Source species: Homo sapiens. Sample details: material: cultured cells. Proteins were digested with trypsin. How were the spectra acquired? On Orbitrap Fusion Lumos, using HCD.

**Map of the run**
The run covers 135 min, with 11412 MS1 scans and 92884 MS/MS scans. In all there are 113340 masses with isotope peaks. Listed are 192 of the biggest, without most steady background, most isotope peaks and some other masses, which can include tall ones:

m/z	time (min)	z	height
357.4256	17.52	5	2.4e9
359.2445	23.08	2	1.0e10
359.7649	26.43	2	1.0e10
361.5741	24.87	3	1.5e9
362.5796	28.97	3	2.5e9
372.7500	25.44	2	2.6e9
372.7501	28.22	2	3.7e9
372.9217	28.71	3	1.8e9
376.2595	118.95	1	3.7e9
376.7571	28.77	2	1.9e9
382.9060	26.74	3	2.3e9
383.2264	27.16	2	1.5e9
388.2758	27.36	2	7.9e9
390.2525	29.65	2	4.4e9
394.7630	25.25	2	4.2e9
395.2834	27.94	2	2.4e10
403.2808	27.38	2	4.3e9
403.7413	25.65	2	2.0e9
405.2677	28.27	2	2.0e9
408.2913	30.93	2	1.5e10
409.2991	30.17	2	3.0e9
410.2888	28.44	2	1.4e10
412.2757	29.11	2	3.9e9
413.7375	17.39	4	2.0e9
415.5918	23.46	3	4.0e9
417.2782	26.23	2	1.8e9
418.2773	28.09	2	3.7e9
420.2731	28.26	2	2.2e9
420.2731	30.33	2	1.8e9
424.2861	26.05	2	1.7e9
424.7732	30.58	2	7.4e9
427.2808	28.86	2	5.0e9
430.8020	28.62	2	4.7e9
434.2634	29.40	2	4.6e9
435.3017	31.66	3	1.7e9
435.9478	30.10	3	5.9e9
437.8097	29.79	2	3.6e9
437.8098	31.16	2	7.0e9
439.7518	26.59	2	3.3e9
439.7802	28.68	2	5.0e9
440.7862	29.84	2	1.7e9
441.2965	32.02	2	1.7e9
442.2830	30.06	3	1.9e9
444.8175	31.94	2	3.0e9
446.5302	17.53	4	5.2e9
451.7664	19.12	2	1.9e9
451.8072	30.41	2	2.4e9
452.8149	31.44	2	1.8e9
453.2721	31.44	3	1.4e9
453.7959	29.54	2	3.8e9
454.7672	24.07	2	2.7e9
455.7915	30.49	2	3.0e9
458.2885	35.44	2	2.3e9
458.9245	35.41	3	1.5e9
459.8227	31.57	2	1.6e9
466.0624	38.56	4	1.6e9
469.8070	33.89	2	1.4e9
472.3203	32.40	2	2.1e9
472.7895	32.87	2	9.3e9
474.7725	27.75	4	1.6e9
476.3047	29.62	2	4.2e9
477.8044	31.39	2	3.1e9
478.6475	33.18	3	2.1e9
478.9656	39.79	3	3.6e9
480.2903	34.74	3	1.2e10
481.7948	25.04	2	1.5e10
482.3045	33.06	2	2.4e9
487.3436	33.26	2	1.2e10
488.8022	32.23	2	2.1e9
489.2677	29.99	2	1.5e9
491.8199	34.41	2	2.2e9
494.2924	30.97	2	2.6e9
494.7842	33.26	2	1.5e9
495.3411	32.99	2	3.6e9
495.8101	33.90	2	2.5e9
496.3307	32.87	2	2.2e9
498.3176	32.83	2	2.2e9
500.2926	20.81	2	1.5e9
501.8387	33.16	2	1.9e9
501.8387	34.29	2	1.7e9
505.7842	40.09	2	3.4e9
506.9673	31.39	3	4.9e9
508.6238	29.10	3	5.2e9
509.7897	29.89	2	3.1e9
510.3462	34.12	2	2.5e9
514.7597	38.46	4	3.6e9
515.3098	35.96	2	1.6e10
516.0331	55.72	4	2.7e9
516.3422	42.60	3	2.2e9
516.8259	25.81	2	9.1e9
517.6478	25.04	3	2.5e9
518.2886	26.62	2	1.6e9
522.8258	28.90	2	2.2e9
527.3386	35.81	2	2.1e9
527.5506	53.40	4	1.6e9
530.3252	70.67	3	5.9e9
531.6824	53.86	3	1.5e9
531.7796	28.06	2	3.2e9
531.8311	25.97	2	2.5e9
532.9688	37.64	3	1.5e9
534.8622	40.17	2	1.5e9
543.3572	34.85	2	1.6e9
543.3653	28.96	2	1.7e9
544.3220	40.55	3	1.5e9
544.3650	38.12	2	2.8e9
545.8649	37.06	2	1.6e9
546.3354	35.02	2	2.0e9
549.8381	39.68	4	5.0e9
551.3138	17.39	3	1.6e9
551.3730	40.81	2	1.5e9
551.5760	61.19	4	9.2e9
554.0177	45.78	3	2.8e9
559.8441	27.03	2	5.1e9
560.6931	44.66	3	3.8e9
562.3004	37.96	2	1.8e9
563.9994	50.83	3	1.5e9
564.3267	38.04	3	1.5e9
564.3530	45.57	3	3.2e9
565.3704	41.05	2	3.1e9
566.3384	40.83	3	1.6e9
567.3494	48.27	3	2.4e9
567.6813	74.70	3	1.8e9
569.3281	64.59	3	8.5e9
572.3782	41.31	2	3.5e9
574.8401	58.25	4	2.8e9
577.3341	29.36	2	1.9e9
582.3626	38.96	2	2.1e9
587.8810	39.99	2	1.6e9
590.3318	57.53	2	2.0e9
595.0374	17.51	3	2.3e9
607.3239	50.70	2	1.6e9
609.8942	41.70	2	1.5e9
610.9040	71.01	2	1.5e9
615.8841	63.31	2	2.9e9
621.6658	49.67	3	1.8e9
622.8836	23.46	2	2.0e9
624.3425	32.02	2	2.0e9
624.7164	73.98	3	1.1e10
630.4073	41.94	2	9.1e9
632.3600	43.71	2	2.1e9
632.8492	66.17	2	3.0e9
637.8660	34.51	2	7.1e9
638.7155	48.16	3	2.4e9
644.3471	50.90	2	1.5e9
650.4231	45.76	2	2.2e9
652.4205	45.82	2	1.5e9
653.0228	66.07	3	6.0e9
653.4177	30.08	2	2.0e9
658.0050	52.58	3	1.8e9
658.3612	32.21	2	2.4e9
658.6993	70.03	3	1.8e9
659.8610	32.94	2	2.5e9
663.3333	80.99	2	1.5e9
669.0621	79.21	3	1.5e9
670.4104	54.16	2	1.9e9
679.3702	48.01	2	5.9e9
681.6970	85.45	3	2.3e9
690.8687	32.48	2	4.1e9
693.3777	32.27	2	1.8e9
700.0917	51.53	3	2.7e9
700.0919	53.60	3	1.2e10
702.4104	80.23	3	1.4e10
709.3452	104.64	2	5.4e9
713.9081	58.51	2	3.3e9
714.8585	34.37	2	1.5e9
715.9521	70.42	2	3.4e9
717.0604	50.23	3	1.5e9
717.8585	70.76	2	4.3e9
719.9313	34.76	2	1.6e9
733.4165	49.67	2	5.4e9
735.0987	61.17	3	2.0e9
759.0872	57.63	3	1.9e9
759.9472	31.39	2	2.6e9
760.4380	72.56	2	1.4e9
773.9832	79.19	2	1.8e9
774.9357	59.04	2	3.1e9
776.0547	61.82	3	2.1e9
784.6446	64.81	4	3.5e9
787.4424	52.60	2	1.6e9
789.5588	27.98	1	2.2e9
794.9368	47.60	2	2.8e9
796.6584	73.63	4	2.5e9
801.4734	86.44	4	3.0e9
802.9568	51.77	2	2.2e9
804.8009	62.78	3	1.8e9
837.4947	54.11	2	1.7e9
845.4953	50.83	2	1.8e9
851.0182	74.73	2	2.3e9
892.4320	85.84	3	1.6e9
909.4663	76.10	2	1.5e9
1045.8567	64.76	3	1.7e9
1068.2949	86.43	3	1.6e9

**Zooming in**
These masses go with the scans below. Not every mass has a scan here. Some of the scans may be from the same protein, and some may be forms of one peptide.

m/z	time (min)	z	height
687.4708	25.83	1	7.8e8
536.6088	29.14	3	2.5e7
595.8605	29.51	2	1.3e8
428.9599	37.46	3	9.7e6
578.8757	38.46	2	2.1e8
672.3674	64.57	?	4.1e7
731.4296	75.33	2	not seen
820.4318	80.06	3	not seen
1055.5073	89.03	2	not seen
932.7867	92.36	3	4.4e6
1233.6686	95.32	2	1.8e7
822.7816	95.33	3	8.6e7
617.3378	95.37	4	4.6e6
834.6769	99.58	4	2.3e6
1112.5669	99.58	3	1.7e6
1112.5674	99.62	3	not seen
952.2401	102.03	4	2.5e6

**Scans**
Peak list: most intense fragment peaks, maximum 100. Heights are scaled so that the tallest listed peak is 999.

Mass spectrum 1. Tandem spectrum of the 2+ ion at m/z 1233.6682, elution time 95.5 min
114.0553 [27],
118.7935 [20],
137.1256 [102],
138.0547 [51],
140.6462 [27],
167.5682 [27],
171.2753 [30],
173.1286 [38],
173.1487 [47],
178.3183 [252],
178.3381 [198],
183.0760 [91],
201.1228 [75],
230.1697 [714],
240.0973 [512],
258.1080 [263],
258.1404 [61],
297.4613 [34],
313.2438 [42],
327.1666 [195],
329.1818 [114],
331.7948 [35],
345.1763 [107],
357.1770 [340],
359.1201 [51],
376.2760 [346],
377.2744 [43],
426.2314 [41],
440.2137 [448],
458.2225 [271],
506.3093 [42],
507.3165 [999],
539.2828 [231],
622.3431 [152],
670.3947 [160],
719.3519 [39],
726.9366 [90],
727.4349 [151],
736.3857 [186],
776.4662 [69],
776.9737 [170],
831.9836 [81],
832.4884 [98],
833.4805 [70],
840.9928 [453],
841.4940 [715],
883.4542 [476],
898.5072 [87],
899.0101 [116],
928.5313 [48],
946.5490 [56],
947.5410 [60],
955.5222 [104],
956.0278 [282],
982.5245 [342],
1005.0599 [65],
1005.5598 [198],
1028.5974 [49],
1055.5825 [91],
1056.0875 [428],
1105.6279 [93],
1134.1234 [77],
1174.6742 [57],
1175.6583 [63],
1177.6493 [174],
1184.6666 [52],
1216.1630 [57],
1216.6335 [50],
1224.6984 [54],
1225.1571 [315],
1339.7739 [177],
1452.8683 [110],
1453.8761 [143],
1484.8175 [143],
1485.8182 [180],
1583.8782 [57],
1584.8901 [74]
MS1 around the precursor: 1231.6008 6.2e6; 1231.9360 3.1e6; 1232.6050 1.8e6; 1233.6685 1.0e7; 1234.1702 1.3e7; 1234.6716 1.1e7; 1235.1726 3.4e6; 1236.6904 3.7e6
Fragment matches: 376.28 [y1 +K[TMT6plex]], 507.32 [y2 +M], 622.34 [y3 +D], 736.39 [y4 +N], 883.45 [y5 +F], 982.52 [y6 +V], 1339.77 [y7 +K[TMT6plex]], 1452.87 [y8 +I], 776.47 [y9^2 +V], 840.99 [y10^2 +E], 898.51 [y11^2 +D], 955.52 [y12^2 +N], 1005.06 [y13^2 +V], 1055.58 [y14^2 +T], 114.06 [b1 +[Acetyl]-A], 258.11 [b3 +SG], 357.18 [b4 +V], 458.22 [b5 +T], 1484.82 [b12], 1583.88 [b13 +V], 719.35 [y4-17], 831.98 [y10-18^2], 183.08 [b2-18], 240.10 [b3-18], 440.21 [b5-18], 539.28 [b6-18], 329.18 [a4], 1225.16 [prec-17^2], 173.13 [internal VT-28], 201.12 [internal VT], 345.18 [internal SGVT], 359.12 [internal NDE], 230.17 [cleaved tag], 832.49 [y10-18^2 13C], 841.49 [y10^2 13C], 899.01 [y11^2 13C], 1453.88 [y8 13C], 1485.82 [b12 13C], 1584.89 [b13 13C]
Candidates, best first:
- [Acetyl]-ASGVTVNDEVIK[TMT6plex]VFNDMK[TMT6plex] [very strong]

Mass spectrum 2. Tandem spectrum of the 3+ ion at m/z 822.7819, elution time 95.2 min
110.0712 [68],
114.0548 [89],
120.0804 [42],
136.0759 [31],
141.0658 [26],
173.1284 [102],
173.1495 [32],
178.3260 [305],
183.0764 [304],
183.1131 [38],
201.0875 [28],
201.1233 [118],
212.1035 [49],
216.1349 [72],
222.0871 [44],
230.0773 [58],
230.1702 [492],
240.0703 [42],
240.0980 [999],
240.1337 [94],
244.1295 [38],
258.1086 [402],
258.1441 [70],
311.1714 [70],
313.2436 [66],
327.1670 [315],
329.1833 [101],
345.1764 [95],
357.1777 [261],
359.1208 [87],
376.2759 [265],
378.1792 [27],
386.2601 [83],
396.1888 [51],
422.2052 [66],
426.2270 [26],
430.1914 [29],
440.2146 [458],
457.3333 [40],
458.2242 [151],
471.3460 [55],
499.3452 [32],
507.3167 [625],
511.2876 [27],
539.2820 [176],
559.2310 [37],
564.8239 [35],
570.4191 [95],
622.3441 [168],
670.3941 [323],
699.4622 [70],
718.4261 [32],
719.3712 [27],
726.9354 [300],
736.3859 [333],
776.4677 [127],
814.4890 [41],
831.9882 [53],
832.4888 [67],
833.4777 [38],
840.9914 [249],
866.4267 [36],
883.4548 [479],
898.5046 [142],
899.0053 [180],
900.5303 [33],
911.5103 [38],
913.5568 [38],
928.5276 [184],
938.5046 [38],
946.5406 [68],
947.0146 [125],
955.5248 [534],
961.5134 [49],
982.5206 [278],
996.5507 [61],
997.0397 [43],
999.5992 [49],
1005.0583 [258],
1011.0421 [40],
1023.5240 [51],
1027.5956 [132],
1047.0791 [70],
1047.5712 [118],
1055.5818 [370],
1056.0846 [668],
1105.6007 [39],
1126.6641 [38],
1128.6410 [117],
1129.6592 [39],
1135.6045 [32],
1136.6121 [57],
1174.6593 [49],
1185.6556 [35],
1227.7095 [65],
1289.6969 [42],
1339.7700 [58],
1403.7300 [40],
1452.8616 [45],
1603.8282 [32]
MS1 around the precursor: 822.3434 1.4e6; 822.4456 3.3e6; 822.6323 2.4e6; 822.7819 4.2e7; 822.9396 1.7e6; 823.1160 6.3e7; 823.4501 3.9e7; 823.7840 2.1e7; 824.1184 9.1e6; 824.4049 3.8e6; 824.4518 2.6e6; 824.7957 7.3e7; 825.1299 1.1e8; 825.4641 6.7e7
Same neutral mass as scan 1, in a different charge state and at about the same time. Recurring here: that scan's y7, y8, y9^2, y10^2, y11^2, y12^2, y13^2 and y14^2.
Fragment matches: 376.28 [y1 +K[TMT6plex]], 507.32 [y2 +M], 622.34 [y3 +D], 736.39 [y4 +N], 883.45 [y5 +F], 982.52 [y6 +V], 1339.77 [y7 +K[TMT6plex]], 670.39 [y7^2], 1452.86 [y8 +I], 726.94 [y8^2], 776.47 [y9^2 +V], 840.99 [y10^2 +E], 898.50 [y11^2 +D], 955.52 [y12^2 +N], 1005.06 [y13^2 +V], 1055.58 [y14^2 +T], 114.05 [b1 +[Acetyl]-A], 201.09 [b2 +S], 258.11 [b3 +G], 357.18 [b4 +V], 458.22 [b5 +T], 866.43 [y5-17], 718.43 [y8-17^2], 831.99 [y10-18^2], 947.01 [y12-17^2], 996.55 [y13-17^2], 1047.08 [y14-17^2], 183.08 [b2-18], 240.10 [b3-18], 440.21 [b5-18], 539.28 [b6-18], 329.18 [a4], 173.13 [internal VT-28], 183.11 [internal VT-18], 201.12 [internal VT], 230.08 [internal ND], 240.13 [internal GVT-18], 244.13 [internal SGV], 258.14 [internal GVT], 345.18 [internal SGVT], 359.12 [internal NDE], 430.19 [internal TVND], 457.33 [internal K[TMT6plex]V], 471.35 [internal IK[TMT6plex]], 570.42 [internal VIK[TMT6plex]], 699.46 [internal EVIK[TMT6plex]], 120.08 [imm(F)], 230.17 [cleaved tag], 832.49 [y10-18^2 13C], 899.01 [y11^2 13C], 1056.08 [y14^2 13C]
Candidates, best first:
- [Acetyl]-ASGVTVNDEVIK[TMT6plex]VFNDMK[TMT6plex] [very strong]

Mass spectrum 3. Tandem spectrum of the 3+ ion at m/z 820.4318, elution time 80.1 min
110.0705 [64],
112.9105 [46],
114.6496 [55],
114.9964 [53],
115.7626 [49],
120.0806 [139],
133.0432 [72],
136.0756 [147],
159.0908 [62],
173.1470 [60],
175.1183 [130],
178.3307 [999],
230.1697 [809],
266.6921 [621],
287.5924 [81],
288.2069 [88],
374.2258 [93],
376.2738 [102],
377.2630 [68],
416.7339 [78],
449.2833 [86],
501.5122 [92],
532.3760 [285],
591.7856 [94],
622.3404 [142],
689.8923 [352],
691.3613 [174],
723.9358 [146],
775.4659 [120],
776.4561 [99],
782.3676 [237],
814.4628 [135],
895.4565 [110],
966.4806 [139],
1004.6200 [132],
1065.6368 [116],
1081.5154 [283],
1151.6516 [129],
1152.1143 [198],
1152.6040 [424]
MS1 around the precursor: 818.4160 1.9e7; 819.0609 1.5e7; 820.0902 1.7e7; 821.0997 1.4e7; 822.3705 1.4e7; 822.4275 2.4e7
Fragment matches: 175.12 [y1 +R], 532.38 [y2 +K[TMT6plex]], 266.69 [y2^2], 1004.62 [y6], 689.89 [y9^2 +TC[Carbamidomethyl]L], 374.23 [b2 +[TMT6plex]-SG], 622.34 [b4 +TF], 782.37 [b5 +C[Carbamidomethyl]], 895.46 [b6 +L], 966.48 [b7 +A], 1081.52 [b8 +D], 120.08 [imm(F)], 133.04 [imm(C(cam))], 230.17 [cleaved tag]
Candidates, best first:
- [TMT6plex]-SGTFC[Carbamidomethyl]LADTC[Carbamidomethyl]LLLMDK[TMT6plex]R [very strong]

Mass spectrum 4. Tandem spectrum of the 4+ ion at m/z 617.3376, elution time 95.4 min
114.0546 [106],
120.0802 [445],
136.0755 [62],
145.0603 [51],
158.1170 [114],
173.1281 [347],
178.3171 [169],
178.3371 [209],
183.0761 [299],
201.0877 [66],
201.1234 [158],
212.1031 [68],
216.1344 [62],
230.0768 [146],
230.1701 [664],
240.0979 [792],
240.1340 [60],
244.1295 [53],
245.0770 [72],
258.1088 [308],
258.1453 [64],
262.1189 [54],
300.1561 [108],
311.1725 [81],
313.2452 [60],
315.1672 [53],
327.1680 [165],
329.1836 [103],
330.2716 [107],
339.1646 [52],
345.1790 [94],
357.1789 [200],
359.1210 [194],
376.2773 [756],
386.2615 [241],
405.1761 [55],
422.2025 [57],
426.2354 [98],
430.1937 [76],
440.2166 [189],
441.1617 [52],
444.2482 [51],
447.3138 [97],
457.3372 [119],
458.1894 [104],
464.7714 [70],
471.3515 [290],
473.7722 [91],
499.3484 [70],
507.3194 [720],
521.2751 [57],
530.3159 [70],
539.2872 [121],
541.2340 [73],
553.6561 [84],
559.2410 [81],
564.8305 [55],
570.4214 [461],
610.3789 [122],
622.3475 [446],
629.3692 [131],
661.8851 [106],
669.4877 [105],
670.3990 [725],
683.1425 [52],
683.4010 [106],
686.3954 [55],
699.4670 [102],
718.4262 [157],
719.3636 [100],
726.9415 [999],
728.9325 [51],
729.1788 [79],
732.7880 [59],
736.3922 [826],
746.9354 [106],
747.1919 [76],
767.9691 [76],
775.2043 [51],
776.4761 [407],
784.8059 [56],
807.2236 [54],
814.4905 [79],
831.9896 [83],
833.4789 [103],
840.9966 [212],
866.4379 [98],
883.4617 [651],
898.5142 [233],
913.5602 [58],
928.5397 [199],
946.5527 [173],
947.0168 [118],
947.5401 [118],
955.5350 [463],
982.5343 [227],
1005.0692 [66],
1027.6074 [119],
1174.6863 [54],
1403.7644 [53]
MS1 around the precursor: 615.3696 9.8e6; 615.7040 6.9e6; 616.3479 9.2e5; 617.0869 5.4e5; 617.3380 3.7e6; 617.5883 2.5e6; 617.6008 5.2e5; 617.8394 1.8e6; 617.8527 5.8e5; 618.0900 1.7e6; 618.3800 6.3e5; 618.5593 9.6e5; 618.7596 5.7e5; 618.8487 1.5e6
The same neutral mass as scan 1, in a different charge state and at about the same time. Recurring here: scan 1's y4, y5, y6, y9^2, y10^2, y11^2, y12^2 and y13^2.
Fragment matches: 376.28 [y1 +K[TMT6plex]], 507.32 [y2 +M], 622.35 [y3 +D], 736.39 [y4 +N], 883.46 [y5 +F], 982.53 [y6 +V], 670.40 [y7^2 +K[TMT6plex]], 726.94 [y8^2 +I], 776.48 [y9^2 +V], 841.00 [y10^2 +E], 898.51 [y11^2 +D], 955.54 [y12^2 +N], 1005.07 [y13^2 +V], 114.05 [b1 +[Acetyl]-A], 201.09 [b2 +S], 258.11 [b3 +G], 357.18 [b4 +V], 719.36 [y4-17], 866.44 [y5-17], 661.89 [y7-17^2], 718.43 [y8-17^2], 767.97 [y9-17^2], 831.99 [y10-18^2], 947.02 [y12-17^2], 183.08 [b2-18], 240.10 [b3-18], 339.16 [b4-18], 440.22 [b5-18], 539.29 [b6-18], 329.18 [a4], 145.06 [internal SG], 173.13 [internal VT-28], 201.12 [internal VT], 230.08 [internal ND], 240.13 [internal GVT-18], 244.13 [internal SGV], 245.08 [internal DE], 258.15 [internal GVT], 262.12 [internal FN], 315.17 [internal TVN], 345.18 [internal SGVT], 359.12 [internal NDE], 430.19 [internal TVND], 457.34 [internal K[TMT6plex]V], 458.19 [internal VNDE], 471.35 [internal IK[TMT6plex]], 570.42 [internal VIK[TMT6plex]], 669.49 [internal VIK[TMT6plex]V], 699.47 [internal EVIK[TMT6plex]], 120.08 [imm(F)], 230.17 [cleaved tag]
Candidates, best first:
- [Acetyl]-ASGVTVNDEVIK[TMT6plex]VFNDMK[TMT6plex] [very strong]

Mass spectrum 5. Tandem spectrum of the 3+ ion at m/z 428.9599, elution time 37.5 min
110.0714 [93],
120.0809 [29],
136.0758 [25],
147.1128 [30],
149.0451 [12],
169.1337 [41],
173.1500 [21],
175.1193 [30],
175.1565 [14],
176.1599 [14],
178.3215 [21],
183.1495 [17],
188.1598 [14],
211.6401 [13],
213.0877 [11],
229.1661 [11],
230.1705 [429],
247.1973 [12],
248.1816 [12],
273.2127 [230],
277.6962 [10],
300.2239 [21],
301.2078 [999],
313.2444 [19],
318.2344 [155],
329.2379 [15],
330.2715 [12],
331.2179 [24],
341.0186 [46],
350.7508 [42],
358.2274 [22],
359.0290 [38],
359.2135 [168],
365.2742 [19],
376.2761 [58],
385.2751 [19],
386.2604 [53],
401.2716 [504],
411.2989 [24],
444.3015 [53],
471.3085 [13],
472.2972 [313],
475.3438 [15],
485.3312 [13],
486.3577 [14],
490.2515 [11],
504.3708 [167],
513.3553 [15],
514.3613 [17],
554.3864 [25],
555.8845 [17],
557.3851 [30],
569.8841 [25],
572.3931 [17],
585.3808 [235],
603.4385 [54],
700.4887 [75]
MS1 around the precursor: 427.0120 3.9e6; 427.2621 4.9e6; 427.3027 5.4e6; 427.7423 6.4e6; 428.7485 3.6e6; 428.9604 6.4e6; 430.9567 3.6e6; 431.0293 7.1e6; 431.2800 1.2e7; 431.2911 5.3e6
Fragment matches: nothing assigned
Candidates, best first: unknown

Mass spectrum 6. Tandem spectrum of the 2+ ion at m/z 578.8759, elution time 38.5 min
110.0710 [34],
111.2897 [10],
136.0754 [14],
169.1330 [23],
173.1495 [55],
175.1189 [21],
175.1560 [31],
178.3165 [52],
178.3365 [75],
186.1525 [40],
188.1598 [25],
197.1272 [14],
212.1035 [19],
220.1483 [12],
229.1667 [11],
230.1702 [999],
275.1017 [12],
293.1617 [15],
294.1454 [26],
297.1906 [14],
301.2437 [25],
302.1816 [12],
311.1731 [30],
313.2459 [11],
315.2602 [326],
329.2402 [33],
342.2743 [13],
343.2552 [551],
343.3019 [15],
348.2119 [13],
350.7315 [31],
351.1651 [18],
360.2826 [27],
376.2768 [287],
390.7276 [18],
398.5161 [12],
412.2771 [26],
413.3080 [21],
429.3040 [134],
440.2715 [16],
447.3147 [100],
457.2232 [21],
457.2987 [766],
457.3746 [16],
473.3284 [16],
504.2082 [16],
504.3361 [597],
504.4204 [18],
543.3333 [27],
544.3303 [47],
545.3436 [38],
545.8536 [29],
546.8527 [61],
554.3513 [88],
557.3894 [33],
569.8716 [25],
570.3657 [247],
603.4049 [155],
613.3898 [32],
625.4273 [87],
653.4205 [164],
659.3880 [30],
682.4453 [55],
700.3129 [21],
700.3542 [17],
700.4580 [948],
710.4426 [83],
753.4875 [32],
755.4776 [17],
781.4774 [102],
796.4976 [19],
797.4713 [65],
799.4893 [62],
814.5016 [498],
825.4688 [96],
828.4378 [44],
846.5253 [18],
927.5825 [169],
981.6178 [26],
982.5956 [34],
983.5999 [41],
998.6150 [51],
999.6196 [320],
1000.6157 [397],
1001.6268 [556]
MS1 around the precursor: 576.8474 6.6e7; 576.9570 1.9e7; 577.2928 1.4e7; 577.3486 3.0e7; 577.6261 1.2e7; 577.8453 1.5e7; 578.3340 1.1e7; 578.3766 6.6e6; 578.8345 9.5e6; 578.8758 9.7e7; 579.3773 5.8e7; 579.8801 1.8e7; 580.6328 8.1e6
Fragment matches: 376.28 [y1 +K[TMT6plex]], 447.31 [y2 +A], 504.34 [y3 +G], 603.40 [y4 +V], 700.46 [y5 +P], 350.73 [y5^2], 814.50 [y6 +N], 343.26 [b1 +[TMT6plex]-L], 457.30 [b2 +N], 554.35 [b3 +P], 653.42 [b4 +V], 710.44 [b5 +G], 781.48 [b6 +A], 797.47 [y6-17], 440.27 [b2-17], 315.26 [a1], 429.30 [a2], 625.43 [a4], 682.45 [a5], 753.49 [a6], 569.87 [prec-18^2], 570.37 [prec-17^2], 169.13 [internal PV-28], 197.13 [internal PV], 212.10 [internal NP], 311.17 [internal NPV], 230.17 [cleaved tag]
Candidates, best first:
- [TMT6plex]-LNPVGAK[TMT6plex] [very strong]

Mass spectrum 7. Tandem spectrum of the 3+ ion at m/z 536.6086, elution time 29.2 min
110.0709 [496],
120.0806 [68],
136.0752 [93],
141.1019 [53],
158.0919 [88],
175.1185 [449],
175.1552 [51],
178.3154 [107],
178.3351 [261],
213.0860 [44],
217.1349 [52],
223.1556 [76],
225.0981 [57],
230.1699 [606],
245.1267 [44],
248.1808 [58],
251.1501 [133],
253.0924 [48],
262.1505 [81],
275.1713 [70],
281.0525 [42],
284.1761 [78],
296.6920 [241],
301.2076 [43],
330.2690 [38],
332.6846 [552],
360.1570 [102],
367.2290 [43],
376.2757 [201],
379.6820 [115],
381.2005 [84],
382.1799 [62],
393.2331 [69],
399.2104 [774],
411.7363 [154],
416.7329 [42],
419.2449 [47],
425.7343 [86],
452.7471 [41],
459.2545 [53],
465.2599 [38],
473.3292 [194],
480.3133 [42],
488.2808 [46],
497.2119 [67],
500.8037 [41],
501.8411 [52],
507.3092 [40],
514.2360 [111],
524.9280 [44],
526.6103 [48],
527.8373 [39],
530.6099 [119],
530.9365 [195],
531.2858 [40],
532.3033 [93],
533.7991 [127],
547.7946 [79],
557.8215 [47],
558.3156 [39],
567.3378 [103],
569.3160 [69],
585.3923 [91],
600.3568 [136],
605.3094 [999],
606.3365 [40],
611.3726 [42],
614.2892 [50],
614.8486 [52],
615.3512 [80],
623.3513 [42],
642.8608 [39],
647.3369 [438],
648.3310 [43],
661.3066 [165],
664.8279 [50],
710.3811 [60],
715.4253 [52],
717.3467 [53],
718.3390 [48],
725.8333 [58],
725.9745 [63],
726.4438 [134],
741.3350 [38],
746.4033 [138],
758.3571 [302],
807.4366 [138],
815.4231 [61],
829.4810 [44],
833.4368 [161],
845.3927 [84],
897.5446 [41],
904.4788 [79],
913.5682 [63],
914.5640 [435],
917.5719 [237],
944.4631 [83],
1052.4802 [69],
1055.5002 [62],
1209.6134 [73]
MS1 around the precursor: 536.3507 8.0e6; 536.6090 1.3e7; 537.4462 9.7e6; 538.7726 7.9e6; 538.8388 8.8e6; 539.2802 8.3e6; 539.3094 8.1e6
Fragment matches: 175.12 [y1 +R], 262.15 [y2 +S], 399.21 [y3 +H], 514.24 [y4 +D], 661.31 [y5 +F], 758.36 [y6 +P], 379.68 [y6^2], 845.39 [y7 +S], 944.46 [y8 +V], 393.23 [b1 +[TMT6plex]-Y], 275.17 [b2^2 +R], 332.68 [b3^2 +D], 425.73 [b5^2 +VS], 547.79 [b7^2 +PF], 1209.61 [b8 +D], 605.31 [b8^2], 717.35 [b10^2 +HS], 158.09 [y1-17], 245.13 [y2-17], 381.20 [y3-18], 382.18 [y3-17], 497.21 [y4-17], 741.34 [y6-17], 532.30 [b2-17], 647.34 [b3-17], 746.40 [b4-17], 833.44 [b5-17], 416.73 [b5-18^2], 465.26 [b6-18^2], 664.83 [b9-18^2], 530.61 [prec-18^3], 530.94 [prec-17^3], 225.10 [internal HS], 253.09 [internal DH], 360.16 [internal PFD], 110.07 [imm(H)], 120.08 [imm(F)], 136.08 [imm(Y)], 230.17 [cleaved tag]
Candidates, best first:
- [TMT6plex]-YRDVSPFDHSR [very strong]

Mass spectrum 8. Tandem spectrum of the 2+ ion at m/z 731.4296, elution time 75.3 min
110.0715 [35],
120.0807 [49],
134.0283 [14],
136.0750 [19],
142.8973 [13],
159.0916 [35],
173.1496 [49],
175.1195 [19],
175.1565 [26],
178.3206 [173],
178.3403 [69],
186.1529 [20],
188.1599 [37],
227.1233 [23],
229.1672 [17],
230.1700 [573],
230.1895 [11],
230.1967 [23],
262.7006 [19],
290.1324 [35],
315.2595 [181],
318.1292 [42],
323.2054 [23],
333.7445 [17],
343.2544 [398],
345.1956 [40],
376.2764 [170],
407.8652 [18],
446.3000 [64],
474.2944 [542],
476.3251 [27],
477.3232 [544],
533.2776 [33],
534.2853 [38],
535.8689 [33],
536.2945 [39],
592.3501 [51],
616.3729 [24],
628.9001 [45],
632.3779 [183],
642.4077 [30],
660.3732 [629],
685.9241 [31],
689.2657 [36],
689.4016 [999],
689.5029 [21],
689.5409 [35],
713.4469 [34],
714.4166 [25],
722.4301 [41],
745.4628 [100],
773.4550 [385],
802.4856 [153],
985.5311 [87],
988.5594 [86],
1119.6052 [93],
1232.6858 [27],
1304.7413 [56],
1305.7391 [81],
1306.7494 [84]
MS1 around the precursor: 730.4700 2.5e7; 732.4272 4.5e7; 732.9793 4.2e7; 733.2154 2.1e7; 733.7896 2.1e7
Fragment matches: 376.28 [y1 +K[TMT6plex]], 477.32 [y2 +T], 592.35 [y3 +D], 689.40 [y4 +P], 802.49 [y5 +I], 988.56 [y6 +W], 1119.61 [y7 +M], 343.25 [b1 +[TMT6plex]-L], 474.29 [b2 +M], 660.37 [b3 +W], 773.46 [b4 +I], 985.53 [b6 +PD], 315.26 [a1], 446.30 [a2], 632.38 [a3], 745.46 [a4], 722.43 [prec-18^2], 290.13 [internal MW-28], 318.13 [internal MW], 159.09 [imm(W)], 230.17 [cleaved tag]
Candidates, best first:
- [TMT6plex]-LMWIPDTK[TMT6plex] [very strong]

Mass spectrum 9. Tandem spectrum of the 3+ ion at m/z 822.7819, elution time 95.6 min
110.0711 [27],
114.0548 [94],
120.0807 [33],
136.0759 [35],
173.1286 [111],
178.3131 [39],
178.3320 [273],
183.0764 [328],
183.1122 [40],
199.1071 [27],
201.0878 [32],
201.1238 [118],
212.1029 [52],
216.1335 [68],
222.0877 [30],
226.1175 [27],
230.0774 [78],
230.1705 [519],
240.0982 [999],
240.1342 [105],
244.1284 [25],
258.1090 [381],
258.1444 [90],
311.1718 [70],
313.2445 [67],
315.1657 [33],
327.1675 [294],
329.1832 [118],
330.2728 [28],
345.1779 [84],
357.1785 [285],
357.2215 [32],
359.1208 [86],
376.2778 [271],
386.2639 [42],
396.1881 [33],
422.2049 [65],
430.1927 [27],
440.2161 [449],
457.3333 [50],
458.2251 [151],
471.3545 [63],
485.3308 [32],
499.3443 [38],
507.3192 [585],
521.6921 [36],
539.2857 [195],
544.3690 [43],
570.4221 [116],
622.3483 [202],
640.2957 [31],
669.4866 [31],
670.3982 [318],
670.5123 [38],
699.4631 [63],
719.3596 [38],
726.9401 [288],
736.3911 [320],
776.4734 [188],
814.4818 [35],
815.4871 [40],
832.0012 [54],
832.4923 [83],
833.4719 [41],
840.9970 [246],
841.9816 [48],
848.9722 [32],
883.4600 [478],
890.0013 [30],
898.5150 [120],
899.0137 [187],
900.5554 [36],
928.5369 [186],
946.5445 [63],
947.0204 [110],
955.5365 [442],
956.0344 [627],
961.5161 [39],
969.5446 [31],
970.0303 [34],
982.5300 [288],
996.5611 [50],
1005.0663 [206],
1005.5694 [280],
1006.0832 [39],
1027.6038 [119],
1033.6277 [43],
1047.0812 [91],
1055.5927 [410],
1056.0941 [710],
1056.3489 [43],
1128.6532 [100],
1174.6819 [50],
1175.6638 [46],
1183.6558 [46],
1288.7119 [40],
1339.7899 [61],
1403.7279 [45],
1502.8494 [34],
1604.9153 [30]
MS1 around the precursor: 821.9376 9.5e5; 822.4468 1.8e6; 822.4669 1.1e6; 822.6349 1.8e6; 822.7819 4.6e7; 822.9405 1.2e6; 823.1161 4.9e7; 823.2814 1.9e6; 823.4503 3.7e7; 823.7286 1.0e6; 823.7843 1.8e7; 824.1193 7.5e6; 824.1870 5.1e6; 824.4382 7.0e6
The same precursor as scan 2 and at about the same time. Shared peaks include that scan's y7^2, y8^2, y9^2, y10^2, y11^2, y12^2, y13^2 and y14^2.
Fragment matches: 376.28 [y1 +K[TMT6plex]], 507.32 [y2 +M], 622.35 [y3 +D], 736.39 [y4 +N], 883.46 [y5 +F], 982.53 [y6 +V], 1339.79 [y7 +K[TMT6plex]], 670.40 [y7^2], 726.94 [y8^2 +I], 776.47 [y9^2 +V], 841.00 [y10^2 +E], 898.52 [y11^2 +D], 955.54 [y12^2 +N], 1005.07 [y13^2 +V], 1055.59 [y14^2 +T], 114.05 [b1 +[Acetyl]-A], 201.09 [b2 +S], 258.11 [b3 +G], 357.18 [b4 +V], 458.23 [b5 +T], 719.36 [y4-17], 890.00 [y11-17^2], 947.02 [y12-17^2], 996.56 [y13-17^2], 1047.08 [y14-17^2], 183.08 [b2-18], 240.10 [b3-18], 440.22 [b5-18], 539.29 [b6-18], 329.18 [a4], 173.13 [internal VT-28], 183.11 [internal VT-18], 201.12 [internal VT], 230.08 [internal ND], 240.13 [internal GVT-18], 244.13 [internal SGV], 258.14 [internal GVT], 315.17 [internal TVN], 345.18 [internal SGVT], 359.12 [internal NDE], 430.19 [internal TVND], 457.33 [internal K[TMT6plex]V], 471.35 [internal IK[TMT6plex]], 570.42 [internal VIK[TMT6plex]], 669.49 [internal VIK[TMT6plex]V], 699.46 [internal EVIK[TMT6plex]], 120.08 [imm(F)], 230.17 [cleaved tag], 899.01 [y11^2 13C], 956.03 [y12^2 13C], 1005.57 [y13^2 13C], 1056.09 [y14^2 13C]
Candidates, best first:
- [Acetyl]-ASGVTVNDEVIK[TMT6plex]VFNDMK[TMT6plex] [very strong]

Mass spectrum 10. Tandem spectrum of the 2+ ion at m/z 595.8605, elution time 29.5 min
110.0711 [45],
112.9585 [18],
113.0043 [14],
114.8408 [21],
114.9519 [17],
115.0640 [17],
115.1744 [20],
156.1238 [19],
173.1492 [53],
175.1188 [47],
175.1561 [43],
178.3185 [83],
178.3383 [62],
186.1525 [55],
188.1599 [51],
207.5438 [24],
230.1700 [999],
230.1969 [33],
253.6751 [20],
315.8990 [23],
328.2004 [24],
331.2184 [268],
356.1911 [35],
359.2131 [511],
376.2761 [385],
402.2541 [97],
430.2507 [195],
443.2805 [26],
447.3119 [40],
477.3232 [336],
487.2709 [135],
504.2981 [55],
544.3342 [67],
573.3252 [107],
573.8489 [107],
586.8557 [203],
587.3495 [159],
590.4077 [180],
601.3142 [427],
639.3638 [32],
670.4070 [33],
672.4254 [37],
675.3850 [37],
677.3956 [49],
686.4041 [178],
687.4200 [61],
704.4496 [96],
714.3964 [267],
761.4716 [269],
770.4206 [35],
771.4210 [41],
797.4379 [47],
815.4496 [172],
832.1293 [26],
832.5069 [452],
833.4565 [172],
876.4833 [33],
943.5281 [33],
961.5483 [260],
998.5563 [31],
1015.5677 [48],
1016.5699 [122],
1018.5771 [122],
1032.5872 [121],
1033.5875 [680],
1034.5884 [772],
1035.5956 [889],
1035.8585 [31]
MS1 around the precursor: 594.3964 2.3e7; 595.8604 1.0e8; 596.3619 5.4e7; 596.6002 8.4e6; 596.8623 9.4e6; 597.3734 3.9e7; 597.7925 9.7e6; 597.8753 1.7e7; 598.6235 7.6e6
Fragment matches: 376.28 [y1 +K[TMT6plex]], 477.32 [y2 +T], 590.41 [y3 +L], 704.45 [y4 +N], 761.47 [y5 +G], 832.51 [y6 +A], 359.21 [b1 +[TMT6plex]-E], 430.25 [b2 +A], 487.27 [b3 +G], 601.31 [b4 +N], 714.40 [b5 +L], 815.45 [b6 +T], 687.42 [y4-17], 797.44 [b6-18], 331.22 [a1], 402.25 [a2], 686.40 [a5], 586.86 [prec-18^2], 587.35 [prec-17^2], 356.19 [internal AGNL], 230.17 [cleaved tag]
Candidates, best first:
- [TMT6plex]-EAGNLTK[TMT6plex] [very strong]

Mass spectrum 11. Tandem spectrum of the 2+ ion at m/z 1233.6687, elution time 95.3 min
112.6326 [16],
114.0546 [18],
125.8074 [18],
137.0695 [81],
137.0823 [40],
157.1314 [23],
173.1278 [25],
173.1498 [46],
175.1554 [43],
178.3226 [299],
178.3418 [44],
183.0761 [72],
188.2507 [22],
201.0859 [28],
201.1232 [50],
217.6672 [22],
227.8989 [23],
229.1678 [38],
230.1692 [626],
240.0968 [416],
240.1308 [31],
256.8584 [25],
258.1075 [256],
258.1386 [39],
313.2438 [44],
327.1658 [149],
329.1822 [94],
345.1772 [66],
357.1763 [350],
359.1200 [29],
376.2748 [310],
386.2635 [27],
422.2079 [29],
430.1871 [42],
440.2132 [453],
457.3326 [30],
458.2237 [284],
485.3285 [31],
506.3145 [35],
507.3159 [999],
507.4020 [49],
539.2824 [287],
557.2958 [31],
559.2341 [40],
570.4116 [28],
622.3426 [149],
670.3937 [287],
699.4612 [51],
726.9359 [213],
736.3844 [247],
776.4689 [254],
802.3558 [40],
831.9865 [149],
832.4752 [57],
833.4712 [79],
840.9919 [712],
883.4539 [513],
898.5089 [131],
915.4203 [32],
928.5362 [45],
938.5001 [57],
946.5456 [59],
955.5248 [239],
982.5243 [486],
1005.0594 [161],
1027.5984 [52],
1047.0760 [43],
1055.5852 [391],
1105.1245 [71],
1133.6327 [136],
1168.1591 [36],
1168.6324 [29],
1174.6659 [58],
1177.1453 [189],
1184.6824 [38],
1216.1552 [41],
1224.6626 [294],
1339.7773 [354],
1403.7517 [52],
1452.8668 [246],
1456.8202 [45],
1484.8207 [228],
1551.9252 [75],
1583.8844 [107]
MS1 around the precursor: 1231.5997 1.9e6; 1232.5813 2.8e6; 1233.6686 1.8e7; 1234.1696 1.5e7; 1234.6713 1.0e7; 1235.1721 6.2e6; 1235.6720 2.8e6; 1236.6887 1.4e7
The same precursor as scan 1 and at about the same time. Shared peaks include that scan's y7, y8, y9^2, y10^2, y11^2, y12^2, y13^2 and y14^2.
Fragment matches: 376.27 [y1 +K[TMT6plex]], 507.32 [y2 +M], 622.34 [y3 +D], 736.38 [y4 +N], 883.45 [y5 +F], 982.52 [y6 +V], 1339.78 [y7 +K[TMT6plex]], 1452.87 [y8 +I], 1551.93 [y9 +V], 776.47 [y9^2], 840.99 [y10^2 +E], 898.51 [y11^2 +D], 955.52 [y12^2 +N], 1005.06 [y13^2 +V], 1055.59 [y14^2 +T], 1105.12 [y15^2 +V], 1133.63 [y16^2 +G], 1177.15 [y17^2 +S], 114.05 [b1 +[Acetyl]-A], 201.09 [b2 +S], 258.11 [b3 +G], 357.18 [b4 +V], 458.22 [b5 +T], 557.30 [b6 +V], 1484.82 [b12], 1583.88 [b13 +V], 831.99 [y10-18^2], 832.48 [y10-17^2], 1047.08 [y14-17^2], 1168.63 [y17-17^2], 183.08 [b2-18], 240.10 [b3-18], 440.21 [b5-18], 539.28 [b6-18], 329.18 [a4], 1456.82 [a12], 1224.66 [prec-18^2], 173.13 [internal VT-28], 201.12 [internal VT], 345.18 [internal SGVT], 359.12 [internal NDE], 457.33 [internal K[TMT6plex]V], 699.46 [internal EVIK[TMT6plex]], 230.17 [cleaved tag]
Candidates, best first:
- [Acetyl]-ASGVTVNDEVIK[TMT6plex]VFNDMK[TMT6plex] [very strong]

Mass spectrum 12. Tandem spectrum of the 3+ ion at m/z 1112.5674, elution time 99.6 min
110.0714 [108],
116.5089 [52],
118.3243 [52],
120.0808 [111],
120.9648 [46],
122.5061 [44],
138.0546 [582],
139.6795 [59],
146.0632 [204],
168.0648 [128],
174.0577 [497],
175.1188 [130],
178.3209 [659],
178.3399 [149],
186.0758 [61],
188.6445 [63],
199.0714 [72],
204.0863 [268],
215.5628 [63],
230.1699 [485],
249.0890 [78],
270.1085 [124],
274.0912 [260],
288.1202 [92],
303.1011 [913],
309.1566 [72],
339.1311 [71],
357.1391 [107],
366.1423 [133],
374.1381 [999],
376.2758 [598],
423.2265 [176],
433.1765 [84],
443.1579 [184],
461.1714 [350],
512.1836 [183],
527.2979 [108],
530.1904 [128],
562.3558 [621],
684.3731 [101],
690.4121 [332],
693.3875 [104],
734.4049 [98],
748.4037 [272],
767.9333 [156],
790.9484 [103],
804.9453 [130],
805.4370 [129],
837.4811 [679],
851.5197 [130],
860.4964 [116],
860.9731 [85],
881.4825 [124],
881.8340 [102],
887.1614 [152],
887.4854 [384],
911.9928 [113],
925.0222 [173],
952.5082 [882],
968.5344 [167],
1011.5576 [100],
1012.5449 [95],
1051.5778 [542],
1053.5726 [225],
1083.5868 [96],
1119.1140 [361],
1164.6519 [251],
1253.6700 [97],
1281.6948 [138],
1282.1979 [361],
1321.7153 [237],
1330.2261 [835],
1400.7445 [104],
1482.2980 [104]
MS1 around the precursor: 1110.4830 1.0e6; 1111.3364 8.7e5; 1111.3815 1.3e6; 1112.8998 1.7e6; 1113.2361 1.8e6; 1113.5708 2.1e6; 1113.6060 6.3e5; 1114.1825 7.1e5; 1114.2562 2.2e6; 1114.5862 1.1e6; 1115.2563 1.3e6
Fragment matches: 376.28 [y1 +K[TMT6plex]], 188.64 [y1^2], 562.36 [y2 +W], 690.41 [y3 +Q], 837.48 [y4 +F], 952.51 [y5 +D], 1051.58 [y6 +V], 1164.65 [y7 +L], 1083.59 [y14^2], 1119.11 [y15^2 +A], 1281.69 [y18^2 +PLD], 1330.23 [y19^2 +P], 174.06 [b1 +[Acetyl]-M], 303.10 [b2 +E], 374.14 [b3 +A], 461.17 [b4 +S], 1321.72 [y19-17^2], 443.16 [b4-18], 530.19 [b5-18], 146.06 [a1], 433.18 [a4], 270.11 [internal EAS-18], 288.12 [internal EAS], 423.23 [internal PPLD], 851.52 [internal PPLDAK[TMT6plex]], 120.08 [imm(F)], 230.17 [cleaved tag], 1282.20 [y18^2 13C]
Candidates, best first:
- [Acetyl]-MEASSEPPLDAK[TMT6plex]SDVTNQLVDFQWK[TMT6plex] [very strong]

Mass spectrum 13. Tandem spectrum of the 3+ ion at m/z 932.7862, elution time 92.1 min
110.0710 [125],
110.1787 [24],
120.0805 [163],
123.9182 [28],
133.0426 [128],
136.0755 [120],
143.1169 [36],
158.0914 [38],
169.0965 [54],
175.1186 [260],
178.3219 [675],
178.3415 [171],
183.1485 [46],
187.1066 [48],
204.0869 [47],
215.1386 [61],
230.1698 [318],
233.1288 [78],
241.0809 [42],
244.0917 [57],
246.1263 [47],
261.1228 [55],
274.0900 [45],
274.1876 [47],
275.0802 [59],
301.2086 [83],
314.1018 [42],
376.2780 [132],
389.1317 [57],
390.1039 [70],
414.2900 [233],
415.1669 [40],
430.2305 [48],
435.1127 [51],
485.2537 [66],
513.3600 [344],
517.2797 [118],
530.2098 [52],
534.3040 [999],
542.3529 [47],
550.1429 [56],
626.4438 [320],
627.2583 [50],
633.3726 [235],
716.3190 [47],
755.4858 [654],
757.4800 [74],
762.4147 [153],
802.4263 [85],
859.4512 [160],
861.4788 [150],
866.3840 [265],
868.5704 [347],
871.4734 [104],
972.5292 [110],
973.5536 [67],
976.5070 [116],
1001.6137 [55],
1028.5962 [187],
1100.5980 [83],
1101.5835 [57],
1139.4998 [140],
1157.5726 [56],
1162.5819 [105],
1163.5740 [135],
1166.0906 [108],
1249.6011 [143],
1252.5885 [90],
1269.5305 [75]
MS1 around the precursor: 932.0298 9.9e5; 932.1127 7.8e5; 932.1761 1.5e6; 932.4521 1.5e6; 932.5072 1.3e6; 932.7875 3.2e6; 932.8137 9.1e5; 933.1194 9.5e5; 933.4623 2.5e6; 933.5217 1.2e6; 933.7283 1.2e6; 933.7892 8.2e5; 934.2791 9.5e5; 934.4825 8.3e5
Fragment matches: 175.12 [y1 +R], 627.26 [y4 +YC[Carbamidomethyl]E], 866.38 [y7 +PAA], 1139.50 [y9 +C[Carbamidomethyl]L], 1252.59 [y10 +L], 301.21 [b1 +[TMT6plex]-A], 414.29 [b2 +L], 542.35 [b3 +Q], 802.43 [b5 +ME], 859.45 [b6 +G], 972.53 [b7 +L], 1100.60 [b8 +Q], 158.09 [y1-17], 133.04 [imm(C(cam))], 136.08 [imm(Y)], 230.17 [cleaved tag]
Candidates, best first:
- [TMT6plex]-ALQMEGLQEDSILC[Carbamidomethyl]LPAAYC[Carbamidomethyl]ER [very strong]
Apparently also in the isolation window: [TMT6plex]-ALVLELC[Carbamidomethyl]C[Carbamidomethyl]NDESGEDVEVPYVR, charge 3, m/z 932.45; its peaks: 274.19 [y2], 513.36 [b3], 534.30 [y4], 626.44 [b4], 633.37 [y5], 755.49 [b5], 762.41 [y6], 861.48 [y7], 868.57 [b6], 976.51 [y8], 1028.60 [b7], 1162.58 [y10], 1249.60 [y11]

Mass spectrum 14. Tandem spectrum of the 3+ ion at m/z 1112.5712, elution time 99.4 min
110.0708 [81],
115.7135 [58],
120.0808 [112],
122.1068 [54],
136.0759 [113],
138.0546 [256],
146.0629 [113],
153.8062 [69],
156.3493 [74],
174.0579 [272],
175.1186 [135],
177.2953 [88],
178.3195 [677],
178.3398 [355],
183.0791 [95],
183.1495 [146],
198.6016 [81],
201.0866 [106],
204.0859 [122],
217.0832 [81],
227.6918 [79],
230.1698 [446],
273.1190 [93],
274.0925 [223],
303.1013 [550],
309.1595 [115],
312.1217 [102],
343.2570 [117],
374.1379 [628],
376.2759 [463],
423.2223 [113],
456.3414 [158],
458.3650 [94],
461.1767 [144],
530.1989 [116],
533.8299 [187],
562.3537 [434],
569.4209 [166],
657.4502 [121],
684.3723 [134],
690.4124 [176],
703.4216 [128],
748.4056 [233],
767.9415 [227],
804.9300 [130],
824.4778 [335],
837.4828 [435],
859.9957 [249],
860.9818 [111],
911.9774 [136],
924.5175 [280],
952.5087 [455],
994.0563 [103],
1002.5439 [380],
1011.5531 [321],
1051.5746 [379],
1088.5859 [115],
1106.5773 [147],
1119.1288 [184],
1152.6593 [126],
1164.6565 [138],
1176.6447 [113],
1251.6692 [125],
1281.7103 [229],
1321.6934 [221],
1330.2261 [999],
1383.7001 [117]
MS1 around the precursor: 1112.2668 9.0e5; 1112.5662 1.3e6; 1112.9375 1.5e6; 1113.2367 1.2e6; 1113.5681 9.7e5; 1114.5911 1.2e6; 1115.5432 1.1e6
The same precursor as scan 12 and at about the same time. Recurring here: scan 12's y3, y4, y5, y6, y7, y15^2, y18^2 and y19^2.
Fragment matches: 376.28 [y1 +K[TMT6plex]], 562.35 [y2 +W], 690.41 [y3 +Q], 837.48 [y4 +F], 952.51 [y5 +D], 1051.57 [y6 +V], 1164.66 [y7 +L], 1119.13 [y15^2], 1176.64 [y16^2 +D], 1281.71 [y18^2 +PL], 1330.23 [y19^2 +P], 174.06 [b1 +[Acetyl]-M], 303.10 [b2 +E], 374.14 [b3 +A], 146.06 [a1], 1106.58 [prec-18^3], 201.09 [internal EA], 217.08 [internal SE], 423.22 [internal PPLD], 120.08 [imm(F)], 230.17 [cleaved tag]
Candidates, best first:
- [Acetyl]-MEASSEPPLDAK[TMT6plex]SDVTNQLVDFQWK[TMT6plex] [very strong]

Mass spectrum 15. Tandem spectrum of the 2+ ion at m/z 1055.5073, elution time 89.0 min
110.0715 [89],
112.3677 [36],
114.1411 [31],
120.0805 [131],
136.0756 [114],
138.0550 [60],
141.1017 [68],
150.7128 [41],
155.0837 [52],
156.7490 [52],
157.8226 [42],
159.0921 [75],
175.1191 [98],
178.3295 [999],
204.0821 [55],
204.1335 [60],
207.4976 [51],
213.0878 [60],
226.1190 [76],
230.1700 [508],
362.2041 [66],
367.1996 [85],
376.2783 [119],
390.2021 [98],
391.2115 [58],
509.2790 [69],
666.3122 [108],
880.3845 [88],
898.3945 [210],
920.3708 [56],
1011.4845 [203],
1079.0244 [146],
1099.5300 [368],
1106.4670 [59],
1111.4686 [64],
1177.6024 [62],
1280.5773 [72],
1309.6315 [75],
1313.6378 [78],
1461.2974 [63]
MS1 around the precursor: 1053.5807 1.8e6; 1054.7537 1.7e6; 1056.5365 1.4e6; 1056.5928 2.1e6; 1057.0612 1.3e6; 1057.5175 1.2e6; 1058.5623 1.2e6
Fragment matches: 175.12 [y1 +R], 1099.53 [y8], 390.20 [b1 +[TMT6plex]-C[Carbamidomethyl]], 666.31 [b3 +FE], 898.39 [b5 +MT], 1011.48 [b6 +I], 880.38 [b5-18], 362.20 [a1], 509.28 [a2], 120.08 [imm(F)], 136.08 [imm(Y)], 230.17 [cleaved tag]
Candidates, best first:
- [TMT6plex]-C[Carbamidomethyl]FEMTIPQFQNFYR [strong]

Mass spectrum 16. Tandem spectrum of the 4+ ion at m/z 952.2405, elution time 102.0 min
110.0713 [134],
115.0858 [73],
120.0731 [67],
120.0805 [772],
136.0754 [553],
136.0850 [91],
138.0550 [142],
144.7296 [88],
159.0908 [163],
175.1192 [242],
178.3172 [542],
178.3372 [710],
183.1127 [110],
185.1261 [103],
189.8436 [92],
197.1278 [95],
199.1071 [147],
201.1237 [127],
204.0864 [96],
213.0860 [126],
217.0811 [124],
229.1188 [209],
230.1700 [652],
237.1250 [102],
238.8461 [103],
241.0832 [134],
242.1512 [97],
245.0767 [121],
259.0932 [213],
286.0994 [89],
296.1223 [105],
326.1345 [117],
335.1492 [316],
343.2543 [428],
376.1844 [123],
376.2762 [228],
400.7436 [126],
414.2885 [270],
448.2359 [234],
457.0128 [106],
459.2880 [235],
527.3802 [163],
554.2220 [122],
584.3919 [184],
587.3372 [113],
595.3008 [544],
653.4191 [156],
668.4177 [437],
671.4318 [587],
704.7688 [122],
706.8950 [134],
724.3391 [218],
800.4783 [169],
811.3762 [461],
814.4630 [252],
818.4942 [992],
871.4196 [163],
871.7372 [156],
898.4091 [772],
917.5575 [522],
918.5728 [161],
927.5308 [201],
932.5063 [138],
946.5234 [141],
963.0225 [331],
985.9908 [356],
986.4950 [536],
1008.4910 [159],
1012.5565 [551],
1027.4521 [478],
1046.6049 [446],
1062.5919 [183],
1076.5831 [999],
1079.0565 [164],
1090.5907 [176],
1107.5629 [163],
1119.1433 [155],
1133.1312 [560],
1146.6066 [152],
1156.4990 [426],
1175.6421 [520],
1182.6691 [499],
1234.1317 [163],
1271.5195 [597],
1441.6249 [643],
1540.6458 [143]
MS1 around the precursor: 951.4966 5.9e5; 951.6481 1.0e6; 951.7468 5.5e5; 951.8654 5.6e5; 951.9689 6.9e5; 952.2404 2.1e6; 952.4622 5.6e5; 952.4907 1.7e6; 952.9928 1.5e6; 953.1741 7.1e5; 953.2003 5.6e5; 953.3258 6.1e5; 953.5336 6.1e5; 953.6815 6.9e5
Fragment matches: 175.12 [y1 +R], 335.15 [y2 +C[Carbamidomethyl]], 448.24 [y3 +I], 595.30 [y4 +F], 724.34 [y5 +E], 811.38 [y6 +S], 898.41 [y7 +S], 1027.45 [y8 +E], 1156.50 [y9 +E], 1271.52 [y10 +D], 1441.62 [y12 +GL], 1234.13 [y19^2], 343.25 [b1 +[TMT6plex]-L], 414.29 [b2 +A], 527.38 [b3 +L], 584.39 [b4 +G], 671.43 [b5 +S], 818.49 [b6 +F], 917.56 [b7 +V], 1046.60 [b8 +E], 1175.64 [b9 +E], 963.02 [b13^2], 1012.56 [b14^2 +V], 1076.58 [b15^2 +Q], 1133.13 [b16^2 +L], 1182.67 [b17^2 +V], 653.42 [b5-18], 800.48 [b6-18], 201.12 [internal VE-28], 217.08 [internal ES], 229.12 [internal VE], 241.08 [internal EE-18], 242.15 [internal QL], 245.08 [internal DE], 259.09 [internal EE], 376.18 [internal FVE], 587.34 [internal N[Deamidated]NK[TMT6plex]], 120.08 [imm(F)], 136.08 [imm(Y)], 230.17 [cleaved tag]
Candidates, best first:
- [TMT6plex]-LALGSFVEEYN[Deamidated]NK[TMT6plex]VQLVGLDEESSEFIC[Carbamidomethyl]R via the M+1 peak [weak]
- [TMT6plex]-LALGSFVEEYNN[Deamidated]K[TMT6plex]VQLVGLDEESSEFIC[Carbamidomethyl]R via the M+1 peak [weak]

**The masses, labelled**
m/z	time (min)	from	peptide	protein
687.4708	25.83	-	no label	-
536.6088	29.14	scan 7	[TMT6plex]-YRDVSPFDHSR	PTPN1
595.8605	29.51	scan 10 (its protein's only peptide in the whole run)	[TMT6plex]-EAGNLTK[TMT6plex]	SSNA1 (rests on one peptide)
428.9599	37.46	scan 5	no label	-
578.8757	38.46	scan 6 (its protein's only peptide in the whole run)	[TMT6plex]-LNPVGAK[TMT6plex]	GRPEL1 (rests on one peptide)
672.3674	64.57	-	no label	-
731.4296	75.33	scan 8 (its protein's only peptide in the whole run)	[TMT6plex]-LMWIPDTK[TMT6plex]	DCAF7 (rests on one peptide)
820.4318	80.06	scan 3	[TMT6plex]-SGTFC[Carbamidomethyl]LADTC[Carbamidomethyl]LLLMDK[TMT6plex]R	PTPN1
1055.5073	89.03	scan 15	[TMT6plex]-C[Carbamidomethyl]FEMTIPQFQNFYR	COMMD6
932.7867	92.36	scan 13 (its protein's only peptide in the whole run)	[TMT6plex]-ALQMEGLQEDSILC[Carbamidomethyl]LPAAYC[Carbamidomethyl]ER	BCOR (rests on one peptide)
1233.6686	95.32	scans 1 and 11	[Acetyl]-ASGVTVNDEVIK[TMT6plex]VFNDMK[TMT6plex]	CFL2
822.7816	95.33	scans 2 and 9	[Acetyl]-ASGVTVNDEVIK[TMT6plex]VFNDMK[TMT6plex]	CFL2
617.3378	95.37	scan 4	[Acetyl]-ASGVTVNDEVIK[TMT6plex]VFNDMK[TMT6plex]	CFL2
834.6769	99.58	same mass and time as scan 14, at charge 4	[Acetyl]-MEASSEPPLDAK[TMT6plex]SDVTNQLVDFQWK[TMT6plex]	COMMD6
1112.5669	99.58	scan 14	[Acetyl]-MEASSEPPLDAK[TMT6plex]SDVTNQLVDFQWK[TMT6plex]	COMMD6
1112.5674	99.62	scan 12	[Acetyl]-MEASSEPPLDAK[TMT6plex]SDVTNQLVDFQWK[TMT6plex]	COMMD6
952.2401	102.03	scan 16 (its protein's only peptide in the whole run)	[TMT6plex]-LALGSFVEEYN[Deamidated]NK[TMT6plex]VQLVGLDEESSEFIC[Carbamidomethyl]R via the M+1 peak (uncertain)	DCAF7 (rests on one peptide)

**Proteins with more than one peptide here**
- Scans 3 and 7: 2 peptides of Tyrosine-protein phosphatase non-receptor type 1 (PTPN1, P18031). These scans cover residues 46-56 and 222-238 of its 435 residues.
- Scans 8 and 16: 2 peptides of DDB1- and CUL4-associated factor 7 (DCAF7, P61962). These scans cover residues 34-62 and 74-81 of its 342 residues.
- Scans 12, 14 and 15: 2 peptides of COMM domain-containing protein 6 (COMMD6, Q7Z4G1). These scans cover residues 1-25 and 60-73 of its 85 residues.